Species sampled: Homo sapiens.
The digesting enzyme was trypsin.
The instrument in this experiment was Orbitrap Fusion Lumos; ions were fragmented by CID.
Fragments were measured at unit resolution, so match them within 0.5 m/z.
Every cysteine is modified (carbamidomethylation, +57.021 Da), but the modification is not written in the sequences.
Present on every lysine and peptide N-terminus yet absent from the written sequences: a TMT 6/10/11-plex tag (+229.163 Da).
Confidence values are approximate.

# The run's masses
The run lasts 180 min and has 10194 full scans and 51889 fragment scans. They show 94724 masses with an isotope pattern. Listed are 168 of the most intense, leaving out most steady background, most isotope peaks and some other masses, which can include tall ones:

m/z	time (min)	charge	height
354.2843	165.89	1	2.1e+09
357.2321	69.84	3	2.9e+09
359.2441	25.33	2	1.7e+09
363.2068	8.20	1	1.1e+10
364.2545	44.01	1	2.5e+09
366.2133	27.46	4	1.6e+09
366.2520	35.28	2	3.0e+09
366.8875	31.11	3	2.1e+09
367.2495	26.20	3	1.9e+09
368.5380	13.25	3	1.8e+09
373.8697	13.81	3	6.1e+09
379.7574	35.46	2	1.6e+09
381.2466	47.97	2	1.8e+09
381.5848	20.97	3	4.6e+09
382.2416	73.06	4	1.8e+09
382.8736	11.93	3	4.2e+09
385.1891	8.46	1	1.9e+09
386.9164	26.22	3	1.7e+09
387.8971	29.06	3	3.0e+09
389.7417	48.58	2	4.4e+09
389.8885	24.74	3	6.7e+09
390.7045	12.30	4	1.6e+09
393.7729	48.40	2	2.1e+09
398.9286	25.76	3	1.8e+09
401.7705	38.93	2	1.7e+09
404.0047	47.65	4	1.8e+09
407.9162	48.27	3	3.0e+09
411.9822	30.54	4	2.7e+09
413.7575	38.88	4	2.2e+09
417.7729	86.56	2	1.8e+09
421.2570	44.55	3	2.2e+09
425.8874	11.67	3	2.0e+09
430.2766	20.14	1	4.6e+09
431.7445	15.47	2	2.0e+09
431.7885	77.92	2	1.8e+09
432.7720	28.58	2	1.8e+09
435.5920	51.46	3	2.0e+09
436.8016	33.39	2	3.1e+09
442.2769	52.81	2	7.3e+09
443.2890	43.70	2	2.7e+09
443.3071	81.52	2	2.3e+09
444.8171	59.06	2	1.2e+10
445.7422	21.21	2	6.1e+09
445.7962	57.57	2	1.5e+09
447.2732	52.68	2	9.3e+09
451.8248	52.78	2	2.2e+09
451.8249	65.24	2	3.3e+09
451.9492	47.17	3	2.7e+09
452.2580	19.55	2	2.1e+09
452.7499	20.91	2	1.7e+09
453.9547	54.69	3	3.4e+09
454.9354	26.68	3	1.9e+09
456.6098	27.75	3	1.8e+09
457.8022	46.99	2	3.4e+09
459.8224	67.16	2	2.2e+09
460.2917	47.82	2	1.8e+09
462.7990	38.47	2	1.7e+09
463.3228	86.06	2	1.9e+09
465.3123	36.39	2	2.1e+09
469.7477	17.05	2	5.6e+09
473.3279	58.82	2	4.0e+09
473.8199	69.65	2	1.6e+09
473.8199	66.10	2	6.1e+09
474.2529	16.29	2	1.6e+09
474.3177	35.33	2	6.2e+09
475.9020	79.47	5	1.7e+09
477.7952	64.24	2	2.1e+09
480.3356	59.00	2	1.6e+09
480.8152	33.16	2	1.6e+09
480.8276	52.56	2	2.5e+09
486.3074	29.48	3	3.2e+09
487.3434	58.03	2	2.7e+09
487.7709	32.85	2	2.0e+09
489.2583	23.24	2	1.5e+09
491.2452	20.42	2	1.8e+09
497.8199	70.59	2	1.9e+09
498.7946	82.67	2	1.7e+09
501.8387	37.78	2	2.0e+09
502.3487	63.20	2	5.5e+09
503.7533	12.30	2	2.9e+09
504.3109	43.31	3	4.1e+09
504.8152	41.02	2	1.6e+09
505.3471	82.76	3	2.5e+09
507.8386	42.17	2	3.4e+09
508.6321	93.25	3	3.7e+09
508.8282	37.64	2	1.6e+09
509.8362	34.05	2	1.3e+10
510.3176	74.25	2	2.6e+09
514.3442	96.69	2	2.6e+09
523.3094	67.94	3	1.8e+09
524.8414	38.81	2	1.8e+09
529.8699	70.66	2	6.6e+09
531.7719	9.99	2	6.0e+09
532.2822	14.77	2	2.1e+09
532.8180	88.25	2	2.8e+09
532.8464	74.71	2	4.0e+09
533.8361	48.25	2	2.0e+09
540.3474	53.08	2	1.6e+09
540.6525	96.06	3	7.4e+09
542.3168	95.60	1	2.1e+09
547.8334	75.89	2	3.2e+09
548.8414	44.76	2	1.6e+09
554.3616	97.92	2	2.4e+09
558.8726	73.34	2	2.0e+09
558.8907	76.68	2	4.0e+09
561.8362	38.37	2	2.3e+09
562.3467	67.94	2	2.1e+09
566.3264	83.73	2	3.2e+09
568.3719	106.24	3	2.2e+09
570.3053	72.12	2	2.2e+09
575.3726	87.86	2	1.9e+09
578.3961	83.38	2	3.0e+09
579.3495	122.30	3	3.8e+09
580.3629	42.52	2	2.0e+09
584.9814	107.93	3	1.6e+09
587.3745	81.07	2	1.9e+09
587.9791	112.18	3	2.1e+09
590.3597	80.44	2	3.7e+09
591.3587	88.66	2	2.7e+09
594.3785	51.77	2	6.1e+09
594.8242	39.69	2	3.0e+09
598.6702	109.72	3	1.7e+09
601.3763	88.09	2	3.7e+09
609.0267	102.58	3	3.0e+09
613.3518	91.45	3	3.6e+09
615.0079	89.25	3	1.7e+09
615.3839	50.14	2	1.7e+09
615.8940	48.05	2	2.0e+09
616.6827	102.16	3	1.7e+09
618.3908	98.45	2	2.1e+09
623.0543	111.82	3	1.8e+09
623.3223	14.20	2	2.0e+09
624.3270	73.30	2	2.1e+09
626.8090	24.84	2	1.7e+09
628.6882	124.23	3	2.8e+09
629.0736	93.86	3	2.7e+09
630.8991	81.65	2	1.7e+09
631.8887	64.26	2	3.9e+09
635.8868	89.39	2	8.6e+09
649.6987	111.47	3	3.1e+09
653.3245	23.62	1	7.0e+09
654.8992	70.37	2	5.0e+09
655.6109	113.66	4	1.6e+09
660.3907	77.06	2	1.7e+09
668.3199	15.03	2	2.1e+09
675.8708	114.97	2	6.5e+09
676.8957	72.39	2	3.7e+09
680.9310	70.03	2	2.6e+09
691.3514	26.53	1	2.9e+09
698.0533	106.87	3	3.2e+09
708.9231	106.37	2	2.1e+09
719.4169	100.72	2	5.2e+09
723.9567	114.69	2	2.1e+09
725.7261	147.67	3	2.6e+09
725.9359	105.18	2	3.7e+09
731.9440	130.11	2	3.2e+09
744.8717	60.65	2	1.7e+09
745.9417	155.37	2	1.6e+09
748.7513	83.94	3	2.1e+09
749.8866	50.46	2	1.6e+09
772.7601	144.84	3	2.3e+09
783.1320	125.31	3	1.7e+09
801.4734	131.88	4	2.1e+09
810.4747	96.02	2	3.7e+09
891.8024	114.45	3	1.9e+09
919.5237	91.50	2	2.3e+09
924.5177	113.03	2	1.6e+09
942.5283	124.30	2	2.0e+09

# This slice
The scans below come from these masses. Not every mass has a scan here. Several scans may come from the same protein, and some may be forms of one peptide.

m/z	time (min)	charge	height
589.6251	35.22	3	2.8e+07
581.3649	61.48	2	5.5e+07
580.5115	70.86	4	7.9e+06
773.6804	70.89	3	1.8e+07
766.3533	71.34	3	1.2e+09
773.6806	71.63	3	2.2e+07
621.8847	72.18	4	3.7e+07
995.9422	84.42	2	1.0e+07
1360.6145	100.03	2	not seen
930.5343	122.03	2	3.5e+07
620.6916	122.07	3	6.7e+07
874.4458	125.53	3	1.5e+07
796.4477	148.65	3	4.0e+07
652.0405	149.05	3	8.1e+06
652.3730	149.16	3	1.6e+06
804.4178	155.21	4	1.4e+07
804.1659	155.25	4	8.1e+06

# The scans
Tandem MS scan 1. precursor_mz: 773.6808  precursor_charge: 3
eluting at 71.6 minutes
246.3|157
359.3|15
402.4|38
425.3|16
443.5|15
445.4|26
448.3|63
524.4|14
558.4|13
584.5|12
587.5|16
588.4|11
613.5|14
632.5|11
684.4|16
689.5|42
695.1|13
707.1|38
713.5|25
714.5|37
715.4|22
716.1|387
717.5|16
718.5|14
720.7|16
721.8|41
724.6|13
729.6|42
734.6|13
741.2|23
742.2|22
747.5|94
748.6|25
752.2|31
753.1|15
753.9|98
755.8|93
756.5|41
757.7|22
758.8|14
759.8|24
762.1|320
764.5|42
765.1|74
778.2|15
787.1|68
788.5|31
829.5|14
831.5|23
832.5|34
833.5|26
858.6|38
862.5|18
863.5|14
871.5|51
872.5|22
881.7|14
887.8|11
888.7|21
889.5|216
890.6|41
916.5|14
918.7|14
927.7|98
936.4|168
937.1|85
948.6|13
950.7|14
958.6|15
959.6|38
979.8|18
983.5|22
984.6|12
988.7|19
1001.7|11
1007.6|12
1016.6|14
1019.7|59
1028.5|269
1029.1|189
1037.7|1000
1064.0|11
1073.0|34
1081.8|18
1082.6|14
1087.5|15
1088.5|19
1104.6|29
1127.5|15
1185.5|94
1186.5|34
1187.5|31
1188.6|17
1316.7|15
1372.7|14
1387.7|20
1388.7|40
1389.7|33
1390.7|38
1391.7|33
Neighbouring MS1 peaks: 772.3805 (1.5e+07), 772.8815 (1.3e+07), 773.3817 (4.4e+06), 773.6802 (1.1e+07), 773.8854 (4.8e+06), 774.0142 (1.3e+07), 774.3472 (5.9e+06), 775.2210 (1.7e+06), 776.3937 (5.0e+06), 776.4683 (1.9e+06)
Hits:
1. GDRSEDFGVNEDLADSDAR, carrying a sodium ion in place of a proton (+21.982 Da) at an undetermined site: 90%
Fragment annotation: 246.3 y2 | 402.4 b2 | 445.4 b6++ | 448.3 y4 | 716.1 y13++ | 747.5 y7 | 748.6 y7 13C | 756.5 b5-H2O | 757.7 b5-H2O 13C | 787.1 b12++ | 871.5 b6-H2O | 872.5 b6-H2O 13C | 889.5 b6 | 890.6 b6 13C | 927.7 b15-H2O++ | 936.4 b15++ | 959.6 y17++ | 1028.5 b17-H2O++ | 1037.7 b17++ | 1073.0 b18++

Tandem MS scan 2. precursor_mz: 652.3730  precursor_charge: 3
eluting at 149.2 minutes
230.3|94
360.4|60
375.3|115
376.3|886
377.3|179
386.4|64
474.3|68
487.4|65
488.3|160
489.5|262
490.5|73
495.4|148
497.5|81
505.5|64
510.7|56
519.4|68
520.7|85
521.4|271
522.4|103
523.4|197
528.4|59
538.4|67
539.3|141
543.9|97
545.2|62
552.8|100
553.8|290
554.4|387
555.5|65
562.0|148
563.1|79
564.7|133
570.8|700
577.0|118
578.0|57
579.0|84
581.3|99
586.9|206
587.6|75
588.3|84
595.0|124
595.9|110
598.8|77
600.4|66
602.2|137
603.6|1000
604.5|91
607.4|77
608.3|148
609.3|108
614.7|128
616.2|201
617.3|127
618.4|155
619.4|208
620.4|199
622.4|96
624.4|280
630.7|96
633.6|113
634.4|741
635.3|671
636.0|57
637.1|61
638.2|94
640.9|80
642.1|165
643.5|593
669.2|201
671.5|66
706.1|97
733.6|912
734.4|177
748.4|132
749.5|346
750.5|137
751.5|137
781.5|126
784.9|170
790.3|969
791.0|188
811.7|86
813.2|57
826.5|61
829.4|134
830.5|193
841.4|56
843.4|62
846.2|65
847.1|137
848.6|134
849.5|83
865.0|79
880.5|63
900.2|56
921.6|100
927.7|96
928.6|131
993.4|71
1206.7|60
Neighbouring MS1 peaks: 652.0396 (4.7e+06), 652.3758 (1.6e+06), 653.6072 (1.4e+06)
Hits:
1. GSTSGFLNIVMELK selected as M+1: 90%
Fragment annotation: 376.3 y1 | 377.3 y1 13C | 489.5 y2 | 490.5 y2 13C | 497.5 b8++ | 538.4 y7++ | 553.8 b9++ | 600.4 y3-H2O | 603.6 b10++ | 618.4 y3 | 619.4 b5 | 733.6 b12++ | 748.4 b6-H2O | 749.5 y4 | 750.5 y4 13C | 790.3 b13++ | 830.5 y5-H2O | 848.6 y5 | 849.5 y5 13C | 993.4 b8

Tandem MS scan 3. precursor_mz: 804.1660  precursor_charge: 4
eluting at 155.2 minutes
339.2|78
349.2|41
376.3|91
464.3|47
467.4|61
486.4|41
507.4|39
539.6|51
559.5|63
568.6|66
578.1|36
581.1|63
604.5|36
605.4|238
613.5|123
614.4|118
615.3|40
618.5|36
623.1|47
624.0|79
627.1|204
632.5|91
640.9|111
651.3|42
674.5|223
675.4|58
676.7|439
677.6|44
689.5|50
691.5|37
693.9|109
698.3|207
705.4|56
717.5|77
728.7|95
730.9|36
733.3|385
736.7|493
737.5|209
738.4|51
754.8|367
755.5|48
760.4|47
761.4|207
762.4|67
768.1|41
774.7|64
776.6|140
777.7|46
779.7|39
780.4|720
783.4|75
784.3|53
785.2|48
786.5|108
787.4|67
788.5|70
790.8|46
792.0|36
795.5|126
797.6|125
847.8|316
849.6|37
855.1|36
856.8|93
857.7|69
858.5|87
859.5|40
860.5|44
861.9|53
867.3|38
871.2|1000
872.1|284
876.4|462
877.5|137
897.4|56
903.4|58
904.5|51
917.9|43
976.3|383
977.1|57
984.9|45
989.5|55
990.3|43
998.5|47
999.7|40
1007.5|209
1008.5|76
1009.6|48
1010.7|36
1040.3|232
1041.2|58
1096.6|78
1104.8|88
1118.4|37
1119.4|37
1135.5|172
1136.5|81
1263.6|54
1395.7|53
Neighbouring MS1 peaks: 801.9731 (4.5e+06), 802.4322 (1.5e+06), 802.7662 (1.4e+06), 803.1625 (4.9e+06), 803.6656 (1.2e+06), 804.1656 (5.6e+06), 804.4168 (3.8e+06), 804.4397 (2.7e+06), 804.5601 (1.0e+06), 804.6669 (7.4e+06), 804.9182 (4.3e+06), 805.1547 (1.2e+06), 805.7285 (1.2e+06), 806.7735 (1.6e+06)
Hits:
1. EVMQVLSHVVLEFPLQQMDSPLDSSR: 99%
Fragment annotation: 349.2 y3 | 464.3 y4 | 627.1 b9++ | 632.5 y11++ | 674.5 y6 | 675.4 y6 13C | 676.7 b10++ | 717.5 b4 | 733.3 b11++ | 761.4 y7 | 762.4 y7 13C | 797.6 b12++ | 858.5 y8-H2O | 859.5 y8-H2O 13C | 871.2 b13++ | 876.4 y8 | 877.5 y8 13C | 976.3 b15++ | 989.5 y9-H2O | 998.5 b7-H2O | 1007.5 y9 | 1008.5 y9 13C | 1040.3 b16++ | 1135.5 y10 | 1136.5 y10 13C | 1263.6 y11

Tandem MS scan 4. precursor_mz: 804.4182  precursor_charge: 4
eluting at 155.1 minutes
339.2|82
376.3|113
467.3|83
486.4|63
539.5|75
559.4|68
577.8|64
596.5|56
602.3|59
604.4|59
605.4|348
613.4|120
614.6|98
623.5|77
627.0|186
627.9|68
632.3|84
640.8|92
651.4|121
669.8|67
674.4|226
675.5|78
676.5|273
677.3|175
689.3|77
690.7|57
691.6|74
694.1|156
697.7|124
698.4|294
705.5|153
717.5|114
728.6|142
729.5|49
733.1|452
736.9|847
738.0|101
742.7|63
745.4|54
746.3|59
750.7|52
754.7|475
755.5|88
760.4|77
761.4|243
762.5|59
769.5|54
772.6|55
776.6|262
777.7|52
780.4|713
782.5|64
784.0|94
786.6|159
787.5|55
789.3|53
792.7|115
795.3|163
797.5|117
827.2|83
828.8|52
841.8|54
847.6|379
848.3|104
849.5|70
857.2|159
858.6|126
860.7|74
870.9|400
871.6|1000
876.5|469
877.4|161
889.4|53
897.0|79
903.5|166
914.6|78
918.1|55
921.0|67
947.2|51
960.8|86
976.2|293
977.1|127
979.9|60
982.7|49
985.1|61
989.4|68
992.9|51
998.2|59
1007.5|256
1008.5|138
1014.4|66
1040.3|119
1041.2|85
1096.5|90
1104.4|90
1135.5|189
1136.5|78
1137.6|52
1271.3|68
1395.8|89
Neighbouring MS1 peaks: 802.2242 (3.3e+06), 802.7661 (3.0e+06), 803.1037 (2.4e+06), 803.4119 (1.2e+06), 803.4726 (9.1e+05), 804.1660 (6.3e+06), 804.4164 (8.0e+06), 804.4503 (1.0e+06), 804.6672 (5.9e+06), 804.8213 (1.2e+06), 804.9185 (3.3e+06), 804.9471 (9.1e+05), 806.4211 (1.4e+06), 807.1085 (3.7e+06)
Hits:
1. EVMQVLSHVVLEFPLQQMDSPLDSSR selected as M+1: 98%
Fragment annotation: 627.0 b9++ | 632.3 y11++ | 674.4 y6 | 675.5 y6 13C | 676.5 b10++ | 717.5 b4 | 733.1 b11++ | 761.4 y7 | 762.5 y7 13C | 797.5 b12++ | 870.9 b13++ | 876.5 y8 | 877.4 y8 13C | 976.2 b15++ | 1007.5 y9 | 1008.5 y9 13C | 1040.3 b16++ | 1104.4 b17++ | 1135.5 y10 | 1136.5 y10 13C

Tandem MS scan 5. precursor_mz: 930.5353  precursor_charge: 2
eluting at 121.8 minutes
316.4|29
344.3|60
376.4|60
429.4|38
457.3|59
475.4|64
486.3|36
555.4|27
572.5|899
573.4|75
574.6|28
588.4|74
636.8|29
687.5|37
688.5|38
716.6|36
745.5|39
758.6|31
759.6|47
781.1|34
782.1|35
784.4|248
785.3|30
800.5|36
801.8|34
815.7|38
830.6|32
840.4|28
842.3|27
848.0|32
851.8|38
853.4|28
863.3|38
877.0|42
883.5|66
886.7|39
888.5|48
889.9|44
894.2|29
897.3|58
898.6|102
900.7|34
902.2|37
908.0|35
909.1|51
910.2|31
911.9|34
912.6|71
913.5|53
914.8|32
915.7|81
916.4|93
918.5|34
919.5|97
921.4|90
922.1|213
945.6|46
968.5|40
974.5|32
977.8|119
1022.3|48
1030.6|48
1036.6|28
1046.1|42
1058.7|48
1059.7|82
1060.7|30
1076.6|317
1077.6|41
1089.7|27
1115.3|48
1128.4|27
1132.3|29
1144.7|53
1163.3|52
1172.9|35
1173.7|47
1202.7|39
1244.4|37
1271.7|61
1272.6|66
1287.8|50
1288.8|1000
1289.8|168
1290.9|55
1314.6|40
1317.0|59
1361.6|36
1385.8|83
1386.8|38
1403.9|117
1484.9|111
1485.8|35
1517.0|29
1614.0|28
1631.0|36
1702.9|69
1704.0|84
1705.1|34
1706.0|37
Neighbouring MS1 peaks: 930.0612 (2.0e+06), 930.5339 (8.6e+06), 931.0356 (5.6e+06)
Hits:
1. NLDPDVFNQIVK: 99%
Fragment annotation: 344.3 b1 | 376.4 y1 | 429.4 a2 | 475.4 y2 | 555.4 b3-NH3 | 572.5 b3 | 573.4 b3 13C | 588.4 y3 | 716.6 y4 | 784.4 b5 | 785.3 b5 13C | 830.6 y5 | 883.5 b6 | 921.4 parent-H2O++ | 977.8 y6 | 1030.6 b7 | 1058.7 y7-H2O | 1059.7 y7-NH3 | 1060.7 y7-NH3 13C | 1076.6 y7 | 1077.6 y7 13C | 1144.7 b8 | 1173.7 y8-H2O | 1271.7 y9-NH3 | 1272.6 b9 | 1288.8 y9 | 1289.8 y9 13C | 1385.8 b10 | 1403.9 y10 | 1484.9 b11 | 1485.8 b11 13C | 1517.0 y11

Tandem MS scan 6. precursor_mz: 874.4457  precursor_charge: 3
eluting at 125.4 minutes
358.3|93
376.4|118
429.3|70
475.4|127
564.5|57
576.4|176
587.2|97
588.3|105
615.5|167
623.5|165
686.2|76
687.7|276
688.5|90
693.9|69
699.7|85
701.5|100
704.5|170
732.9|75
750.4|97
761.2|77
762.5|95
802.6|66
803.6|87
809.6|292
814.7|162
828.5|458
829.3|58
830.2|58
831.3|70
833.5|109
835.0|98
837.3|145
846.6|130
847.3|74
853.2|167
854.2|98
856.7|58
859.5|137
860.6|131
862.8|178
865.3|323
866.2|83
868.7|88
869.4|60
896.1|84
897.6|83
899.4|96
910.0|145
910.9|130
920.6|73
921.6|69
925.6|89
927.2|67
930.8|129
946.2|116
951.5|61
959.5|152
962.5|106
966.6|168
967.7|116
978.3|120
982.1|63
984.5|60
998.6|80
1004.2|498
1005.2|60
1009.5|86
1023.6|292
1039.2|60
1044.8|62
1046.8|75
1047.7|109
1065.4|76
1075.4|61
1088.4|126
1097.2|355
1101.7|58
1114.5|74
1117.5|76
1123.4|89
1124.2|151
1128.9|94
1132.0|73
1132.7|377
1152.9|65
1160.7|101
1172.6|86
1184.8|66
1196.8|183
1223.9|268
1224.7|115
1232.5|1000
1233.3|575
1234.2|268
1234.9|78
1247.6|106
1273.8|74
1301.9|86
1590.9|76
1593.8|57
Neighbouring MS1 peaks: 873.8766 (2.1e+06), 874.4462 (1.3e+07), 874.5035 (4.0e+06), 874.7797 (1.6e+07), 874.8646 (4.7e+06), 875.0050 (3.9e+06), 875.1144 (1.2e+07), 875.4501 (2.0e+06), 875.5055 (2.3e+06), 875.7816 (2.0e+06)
Hits:
1. QAWFIENEEQEYVQTVK with a sodium ion in place of a proton (+21.982 Da) (unlocalised): 90%
Fragment annotation: 358.3 b1 | 376.4 y1 | 429.3 b2 | 475.4 y2 | 576.4 y3 | 587.2 a3 | 615.5 b3 or b8-H2O++ | 623.5 y8++ | 704.5 y4 | 762.5 b4 | 803.6 y5 | 809.6 y11++ | 828.5 b11++ | 868.7 parent-H2O+++ | 910.0 b12++ | 930.8 y13++ | 959.5 b13++ | 966.6 y6 | 967.7 y6 13C | 1004.2 y14++ | 1023.6 b14++ | 1097.2 y15++ | 1101.7 b7-NH3 | 1117.5 y7 | 1132.7 y16++ | 1247.6 b8

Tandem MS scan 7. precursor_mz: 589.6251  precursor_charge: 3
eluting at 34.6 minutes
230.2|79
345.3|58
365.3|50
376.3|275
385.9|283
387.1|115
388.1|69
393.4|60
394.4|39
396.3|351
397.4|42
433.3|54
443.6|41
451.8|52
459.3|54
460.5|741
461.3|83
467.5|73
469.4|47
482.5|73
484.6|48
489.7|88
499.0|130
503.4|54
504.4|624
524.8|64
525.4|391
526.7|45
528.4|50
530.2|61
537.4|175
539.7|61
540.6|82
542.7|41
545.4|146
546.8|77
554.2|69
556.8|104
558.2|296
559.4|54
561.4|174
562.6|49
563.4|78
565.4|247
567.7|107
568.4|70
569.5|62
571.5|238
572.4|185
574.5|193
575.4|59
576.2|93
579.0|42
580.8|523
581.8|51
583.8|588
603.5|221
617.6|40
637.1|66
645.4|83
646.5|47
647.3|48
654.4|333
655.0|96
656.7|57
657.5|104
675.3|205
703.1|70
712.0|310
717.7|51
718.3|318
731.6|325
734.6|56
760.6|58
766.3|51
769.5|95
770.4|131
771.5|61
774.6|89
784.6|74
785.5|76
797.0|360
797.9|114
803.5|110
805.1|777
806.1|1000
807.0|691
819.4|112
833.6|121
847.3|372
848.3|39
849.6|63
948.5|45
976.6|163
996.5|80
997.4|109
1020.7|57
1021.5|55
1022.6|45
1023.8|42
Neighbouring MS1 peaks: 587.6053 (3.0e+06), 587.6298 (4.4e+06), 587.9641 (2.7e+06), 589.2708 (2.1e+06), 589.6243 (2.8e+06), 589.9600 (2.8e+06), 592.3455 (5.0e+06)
Hits:
1. DDEEEEQKMR: 99%
Fragment annotation: 345.3 b1 | 396.3 y4++ | 460.5 y5++ or b2 | 525.4 y6++ | 561.4 a3 | 583.8 parent-H2O+++ | 645.4 y3-H2O or y8-H2O++ | 654.4 y8++ | 712.0 y9++ | 718.3 b4 | 731.6 b8++ | 797.0 b9++ | 847.3 b5 | 848.3 b5 13C | 976.6 b6

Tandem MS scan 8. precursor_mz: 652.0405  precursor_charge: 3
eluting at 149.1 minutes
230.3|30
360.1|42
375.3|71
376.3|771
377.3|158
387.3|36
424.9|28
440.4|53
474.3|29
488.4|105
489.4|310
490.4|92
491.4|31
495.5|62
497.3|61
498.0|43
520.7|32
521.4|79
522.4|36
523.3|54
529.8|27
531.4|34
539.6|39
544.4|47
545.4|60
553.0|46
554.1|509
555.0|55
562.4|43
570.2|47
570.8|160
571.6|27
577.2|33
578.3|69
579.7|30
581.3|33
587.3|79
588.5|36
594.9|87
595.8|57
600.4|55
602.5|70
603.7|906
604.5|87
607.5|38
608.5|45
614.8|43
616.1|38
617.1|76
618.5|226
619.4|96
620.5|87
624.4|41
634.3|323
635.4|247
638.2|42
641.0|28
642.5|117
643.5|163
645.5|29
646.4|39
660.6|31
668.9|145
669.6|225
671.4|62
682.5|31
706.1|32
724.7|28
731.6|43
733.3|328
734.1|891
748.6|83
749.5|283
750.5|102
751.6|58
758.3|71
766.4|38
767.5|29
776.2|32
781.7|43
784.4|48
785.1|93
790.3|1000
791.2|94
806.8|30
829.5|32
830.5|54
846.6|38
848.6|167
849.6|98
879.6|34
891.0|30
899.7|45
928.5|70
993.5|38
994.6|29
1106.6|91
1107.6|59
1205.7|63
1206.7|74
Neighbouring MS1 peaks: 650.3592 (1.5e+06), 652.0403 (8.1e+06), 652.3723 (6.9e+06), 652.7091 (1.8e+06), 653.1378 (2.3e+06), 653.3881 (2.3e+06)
Hits:
1. GSTSGFLNIVMELK: 99%
Fragment annotation: 376.3 y1 | 377.3 y1 13C | 488.4 b8-H2O++ | 489.4 y2 | 490.4 y2 13C | 544.4 b4-H2O | 554.1 b9++ | 562.4 b4 | 603.7 b10++ | 618.5 y3 | 668.9 b11++ or y9++ | 733.3 b12++ | 749.5 y4 | 750.5 y4 13C | 766.4 b6 | 790.3 b13++ | 830.5 y5-H2O | 848.6 y5 | 849.6 y5 13C | 879.6 b7 | 993.5 b8 | 994.6 b8 13C | 1106.6 b9 | 1107.6 b9 13C | 1205.7 b10

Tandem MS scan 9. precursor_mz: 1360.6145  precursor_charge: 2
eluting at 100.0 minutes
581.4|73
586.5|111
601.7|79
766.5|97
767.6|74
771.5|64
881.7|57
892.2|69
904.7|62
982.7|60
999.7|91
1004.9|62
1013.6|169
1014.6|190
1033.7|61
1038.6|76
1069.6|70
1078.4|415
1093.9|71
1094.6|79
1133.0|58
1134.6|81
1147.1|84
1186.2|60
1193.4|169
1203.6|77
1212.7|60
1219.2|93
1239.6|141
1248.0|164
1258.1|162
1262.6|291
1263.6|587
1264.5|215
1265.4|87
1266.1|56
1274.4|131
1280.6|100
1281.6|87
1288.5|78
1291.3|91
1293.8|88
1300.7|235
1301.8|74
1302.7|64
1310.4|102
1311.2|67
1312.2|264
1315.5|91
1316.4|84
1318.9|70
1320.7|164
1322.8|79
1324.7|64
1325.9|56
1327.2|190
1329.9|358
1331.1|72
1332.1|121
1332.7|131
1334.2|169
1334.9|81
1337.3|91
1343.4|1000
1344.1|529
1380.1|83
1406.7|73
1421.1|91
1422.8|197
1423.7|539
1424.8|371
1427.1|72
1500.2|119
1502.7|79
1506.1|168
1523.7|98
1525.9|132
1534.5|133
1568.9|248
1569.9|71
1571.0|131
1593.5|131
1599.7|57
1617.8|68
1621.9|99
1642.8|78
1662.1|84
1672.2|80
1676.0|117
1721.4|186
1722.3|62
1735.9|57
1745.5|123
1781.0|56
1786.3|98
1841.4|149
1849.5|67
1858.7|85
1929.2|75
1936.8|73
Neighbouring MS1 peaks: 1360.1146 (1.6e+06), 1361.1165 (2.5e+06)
Hits: unidentified

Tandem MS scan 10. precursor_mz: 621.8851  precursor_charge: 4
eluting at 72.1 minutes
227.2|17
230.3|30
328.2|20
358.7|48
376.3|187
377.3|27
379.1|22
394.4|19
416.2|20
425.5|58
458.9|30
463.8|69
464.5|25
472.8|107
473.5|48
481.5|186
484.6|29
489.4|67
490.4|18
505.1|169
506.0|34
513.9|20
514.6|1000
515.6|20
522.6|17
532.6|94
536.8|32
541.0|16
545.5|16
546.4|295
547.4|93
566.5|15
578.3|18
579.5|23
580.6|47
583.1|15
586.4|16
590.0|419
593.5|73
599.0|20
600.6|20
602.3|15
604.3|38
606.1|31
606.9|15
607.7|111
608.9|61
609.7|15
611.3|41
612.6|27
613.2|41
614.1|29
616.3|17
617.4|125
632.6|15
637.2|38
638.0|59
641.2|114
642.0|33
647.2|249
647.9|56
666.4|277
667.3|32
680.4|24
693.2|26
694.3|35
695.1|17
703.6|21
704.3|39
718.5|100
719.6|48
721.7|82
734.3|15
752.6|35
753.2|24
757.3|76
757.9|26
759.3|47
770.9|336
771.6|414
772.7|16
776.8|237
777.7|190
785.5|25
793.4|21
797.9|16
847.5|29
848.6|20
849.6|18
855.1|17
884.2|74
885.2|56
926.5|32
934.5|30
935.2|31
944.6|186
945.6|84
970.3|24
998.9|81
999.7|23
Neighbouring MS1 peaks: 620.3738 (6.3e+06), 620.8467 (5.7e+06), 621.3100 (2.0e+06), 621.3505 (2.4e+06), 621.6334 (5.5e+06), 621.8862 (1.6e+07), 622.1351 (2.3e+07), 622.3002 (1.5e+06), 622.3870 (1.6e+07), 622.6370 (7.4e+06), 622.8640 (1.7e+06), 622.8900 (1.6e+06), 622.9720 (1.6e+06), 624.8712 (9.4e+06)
Hits:
1. KEAEKPAVPETAGIK: 99%
Fragment annotation: 376.3 y1 | 377.3 y1 13C | 472.8 y7++ | 481.5 b7+++ | 489.4 y2 | 490.4 y2 13C | 514.6 b8+++ | 546.4 y3 | 547.4 y3 13C | 590.0 b10+++ | 617.4 y4 | 647.2 b12+++ | 666.4 b13+++ | 718.5 y5 | 719.6 y5 13C | 721.7 b7++ | 770.9 b8++ | 847.5 y6 | 848.6 y6 13C | 884.2 b10++ | 944.6 y7 | 945.6 y7 13C | 998.9 b13++

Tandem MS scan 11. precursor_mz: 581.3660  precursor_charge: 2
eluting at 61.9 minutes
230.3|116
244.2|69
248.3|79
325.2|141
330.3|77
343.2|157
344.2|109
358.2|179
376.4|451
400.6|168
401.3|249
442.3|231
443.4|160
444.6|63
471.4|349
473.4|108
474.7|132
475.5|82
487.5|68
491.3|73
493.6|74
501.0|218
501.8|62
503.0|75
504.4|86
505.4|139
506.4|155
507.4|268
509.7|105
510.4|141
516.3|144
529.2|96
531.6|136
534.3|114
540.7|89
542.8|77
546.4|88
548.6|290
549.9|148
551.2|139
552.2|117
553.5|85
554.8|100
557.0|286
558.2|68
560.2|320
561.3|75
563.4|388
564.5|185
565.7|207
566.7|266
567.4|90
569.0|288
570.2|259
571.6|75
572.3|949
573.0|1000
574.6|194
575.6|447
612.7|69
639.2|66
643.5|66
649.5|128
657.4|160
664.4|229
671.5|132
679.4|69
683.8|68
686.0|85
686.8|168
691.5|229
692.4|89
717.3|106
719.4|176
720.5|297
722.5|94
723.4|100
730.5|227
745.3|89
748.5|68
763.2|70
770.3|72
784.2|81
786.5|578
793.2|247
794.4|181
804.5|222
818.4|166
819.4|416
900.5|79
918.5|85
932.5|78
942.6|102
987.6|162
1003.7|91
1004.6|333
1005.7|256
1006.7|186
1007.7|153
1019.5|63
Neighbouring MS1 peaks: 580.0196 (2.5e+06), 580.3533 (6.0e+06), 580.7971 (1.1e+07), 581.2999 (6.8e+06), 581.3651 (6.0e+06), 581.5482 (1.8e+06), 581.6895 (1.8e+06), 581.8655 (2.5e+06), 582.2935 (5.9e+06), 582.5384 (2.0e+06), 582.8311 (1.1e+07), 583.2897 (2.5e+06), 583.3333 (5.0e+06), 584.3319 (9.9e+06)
Hits: no peptide assigned

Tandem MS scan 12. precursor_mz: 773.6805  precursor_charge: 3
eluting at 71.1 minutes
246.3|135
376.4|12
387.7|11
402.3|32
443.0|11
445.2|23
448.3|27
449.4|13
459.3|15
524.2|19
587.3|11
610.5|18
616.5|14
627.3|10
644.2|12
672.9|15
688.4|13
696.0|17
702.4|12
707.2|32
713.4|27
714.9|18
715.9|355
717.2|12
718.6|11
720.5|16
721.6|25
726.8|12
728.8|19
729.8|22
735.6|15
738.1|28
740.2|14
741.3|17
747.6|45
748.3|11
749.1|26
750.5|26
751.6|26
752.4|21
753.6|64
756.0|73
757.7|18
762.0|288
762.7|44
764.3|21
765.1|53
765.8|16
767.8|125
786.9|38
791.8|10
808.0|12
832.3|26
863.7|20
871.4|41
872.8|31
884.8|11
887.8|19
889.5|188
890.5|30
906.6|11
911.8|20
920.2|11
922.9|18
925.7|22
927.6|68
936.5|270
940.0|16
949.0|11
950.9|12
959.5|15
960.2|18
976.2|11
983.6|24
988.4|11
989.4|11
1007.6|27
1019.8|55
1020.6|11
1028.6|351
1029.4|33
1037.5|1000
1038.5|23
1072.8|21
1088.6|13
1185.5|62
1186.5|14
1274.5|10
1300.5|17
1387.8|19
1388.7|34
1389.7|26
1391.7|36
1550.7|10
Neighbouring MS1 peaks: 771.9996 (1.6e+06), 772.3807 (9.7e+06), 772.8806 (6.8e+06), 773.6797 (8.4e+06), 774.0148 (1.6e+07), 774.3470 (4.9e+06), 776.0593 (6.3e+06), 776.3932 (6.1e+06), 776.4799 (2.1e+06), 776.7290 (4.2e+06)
The same precursor as scan 1. A modification may sit on another residue here, which would move the fragments between the two sites. The peaks in common include that scan's b2, b6, b6++, b15++, b17++, y2, y4 and y13++.
Hits:
1. GDRSEDFGVNEDLADSDAR and a sodium ion in place of a proton (+21.982 Da), position not fixed by the fragments: 90%
Fragment annotation: 246.3 y2 | 402.3 b2 | 445.2 b6++ | 448.3 y4 | 715.9 y13++ | 767.8 parent-H2O+++ | 832.3 b13++ | 871.4 b6-H2O | 889.5 b6 | 890.5 b6 13C | 927.6 b15-H2O++ | 936.5 b15++ | 1028.6 b17-H2O++ | 1037.5 b17++

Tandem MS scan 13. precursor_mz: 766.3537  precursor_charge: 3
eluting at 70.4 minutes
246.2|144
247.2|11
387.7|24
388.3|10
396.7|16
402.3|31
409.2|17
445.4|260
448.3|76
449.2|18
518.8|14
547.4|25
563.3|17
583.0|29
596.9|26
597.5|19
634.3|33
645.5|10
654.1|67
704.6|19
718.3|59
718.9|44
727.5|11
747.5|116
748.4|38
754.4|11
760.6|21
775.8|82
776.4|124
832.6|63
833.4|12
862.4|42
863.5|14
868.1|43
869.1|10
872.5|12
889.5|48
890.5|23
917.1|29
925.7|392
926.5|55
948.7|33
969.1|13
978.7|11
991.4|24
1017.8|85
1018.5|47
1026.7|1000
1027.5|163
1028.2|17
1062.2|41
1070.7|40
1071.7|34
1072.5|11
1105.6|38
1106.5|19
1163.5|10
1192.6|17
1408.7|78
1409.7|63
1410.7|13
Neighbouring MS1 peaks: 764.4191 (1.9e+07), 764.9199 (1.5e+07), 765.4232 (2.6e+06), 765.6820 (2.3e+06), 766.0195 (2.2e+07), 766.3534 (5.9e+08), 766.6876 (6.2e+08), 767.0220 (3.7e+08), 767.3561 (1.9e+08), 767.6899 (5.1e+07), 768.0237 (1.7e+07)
Against scan 12, the neutral mass is about 21.98 Da lighter. Recurring here: scan 12's b2, b6, b6++, b13++, y2 and y4. Shifted by that mass, divided by the ion's charge: that scan's b15++ to 925.7, b17++ to 1026.7.
Hits:
1. GDRSEDFGVNEDLADSDAR: 99%
Fragment annotation: 246.2 y2 | 387.7 b5++ | 402.3 b2 | 445.4 b6++ | 448.3 y4 | 449.2 y4 13C | 547.4 b8++ | 596.9 b9++ | 634.3 y6 | 654.1 b10++ | 718.3 b11++ | 747.5 y7 | 748.4 y7 13C | 760.6 parent-H2O+++ | 775.8 b12++ | 832.6 b13++ | 862.4 y8 | 863.5 y8 13C | 868.1 b14++ | 889.5 b6 | 890.5 b6 13C | 925.7 b15++ | 948.7 y17++ | 991.4 y9 | 1017.8 b17-H2O++ or b17-NH3++ | 1018.5 b7-H2O | 1026.7 b17++ | 1062.2 b18++ | 1105.6 y10 | 1106.5 y10 13C | 1192.6 b9 | 1408.7 y13 | 1409.7 y13 13C

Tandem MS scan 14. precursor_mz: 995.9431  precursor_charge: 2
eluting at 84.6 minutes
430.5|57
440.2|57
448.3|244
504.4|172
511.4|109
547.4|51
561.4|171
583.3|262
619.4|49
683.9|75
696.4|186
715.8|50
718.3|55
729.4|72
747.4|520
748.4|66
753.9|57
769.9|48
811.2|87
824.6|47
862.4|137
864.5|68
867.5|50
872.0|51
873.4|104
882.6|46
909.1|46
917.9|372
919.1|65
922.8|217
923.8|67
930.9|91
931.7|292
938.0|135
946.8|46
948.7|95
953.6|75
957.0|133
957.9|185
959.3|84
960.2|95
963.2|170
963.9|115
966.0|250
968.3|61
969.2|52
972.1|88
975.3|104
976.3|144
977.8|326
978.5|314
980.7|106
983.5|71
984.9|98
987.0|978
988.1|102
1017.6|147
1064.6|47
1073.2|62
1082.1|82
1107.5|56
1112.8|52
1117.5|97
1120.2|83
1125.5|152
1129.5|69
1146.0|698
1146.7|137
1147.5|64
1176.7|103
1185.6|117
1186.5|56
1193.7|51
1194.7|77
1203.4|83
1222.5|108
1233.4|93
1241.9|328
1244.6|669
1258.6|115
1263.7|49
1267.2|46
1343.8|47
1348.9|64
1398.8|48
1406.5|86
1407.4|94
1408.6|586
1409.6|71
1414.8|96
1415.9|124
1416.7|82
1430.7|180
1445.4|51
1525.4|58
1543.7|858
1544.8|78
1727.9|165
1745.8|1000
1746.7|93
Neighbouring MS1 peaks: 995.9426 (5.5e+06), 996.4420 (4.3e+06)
Hits:
1. SEDFGVNEDLADSDAR with a sodium ion in place of a proton (+21.982 Da); the site is not settled: 40%
Fragment annotation: 448.3 y4 | 561.4 b3 | 715.8 y13++ | 729.4 y7-H2O | 747.4 y7 | 748.4 y7 13C | 862.4 y8 | 864.5 b6 | 978.5 b7 | 987.0 parent-H2O++ | 1129.5 b8 | 1244.6 b9 | 1430.7 y13 | 1543.7 b12 | 1544.8 b12 13C | 1745.8 b14 | 1746.7 b14 13C

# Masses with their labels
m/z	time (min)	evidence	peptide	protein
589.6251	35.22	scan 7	DDEEEEQKMR	CTNNBL1
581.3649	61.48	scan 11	unassigned	-
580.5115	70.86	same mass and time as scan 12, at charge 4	GDRSEDFGVNEDLADSDAR plus a sodium ion in place of a proton (+21.982 Da), site not determined	ANXA1
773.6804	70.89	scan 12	GDRSEDFGVNEDLADSDAR and a sodium ion in place of a proton (+21.982 Da), position not fixed by the fragments	ANXA1
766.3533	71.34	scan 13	GDRSEDFGVNEDLADSDAR	ANXA1
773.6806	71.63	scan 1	GDRSEDFGVNEDLADSDAR with a sodium ion in place of a proton (+21.982 Da); the site is not settled	ANXA1
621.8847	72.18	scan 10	KEAEKPAVPETAGIK	DMAP1
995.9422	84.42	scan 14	SEDFGVNEDLADSDAR plus a sodium ion in place of a proton (+21.982 Da), site not determined (only a guess)	ANXA1, if the peptide is right
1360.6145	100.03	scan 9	unassigned	-
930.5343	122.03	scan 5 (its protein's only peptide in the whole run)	NLDPDVFNQIVK	RPAP3 (rests on one peptide)
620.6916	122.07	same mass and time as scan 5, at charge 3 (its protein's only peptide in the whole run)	NLDPDVFNQIVK	RPAP3 (rests on one peptide)
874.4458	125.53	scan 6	QAWFIENEEQEYVQTVK and a sodium ion in place of a proton (+21.982 Da), position not fixed by the fragments	ANXA1
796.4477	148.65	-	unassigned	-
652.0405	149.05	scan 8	GSTSGFLNIVMELK	CHD2
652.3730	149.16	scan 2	GSTSGFLNIVMELK selected as M+1	CHD2
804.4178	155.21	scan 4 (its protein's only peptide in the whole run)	EVMQVLSHVVLEFPLQQMDSPLDSSR selected as M+1	EIF2B5 (rests on one peptide)
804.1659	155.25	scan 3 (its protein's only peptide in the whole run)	EVMQVLSHVVLEFPLQQMDSPLDSSR	EIF2B5 (rests on one peptide)

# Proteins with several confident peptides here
- Scans 1, 6, 12 and 13: 2 peptides of Annexin A1 (ANXA1, P04083). These scans cover residues 10-26 and 186-204 of its 346 residues. Scan 14 may belong here too.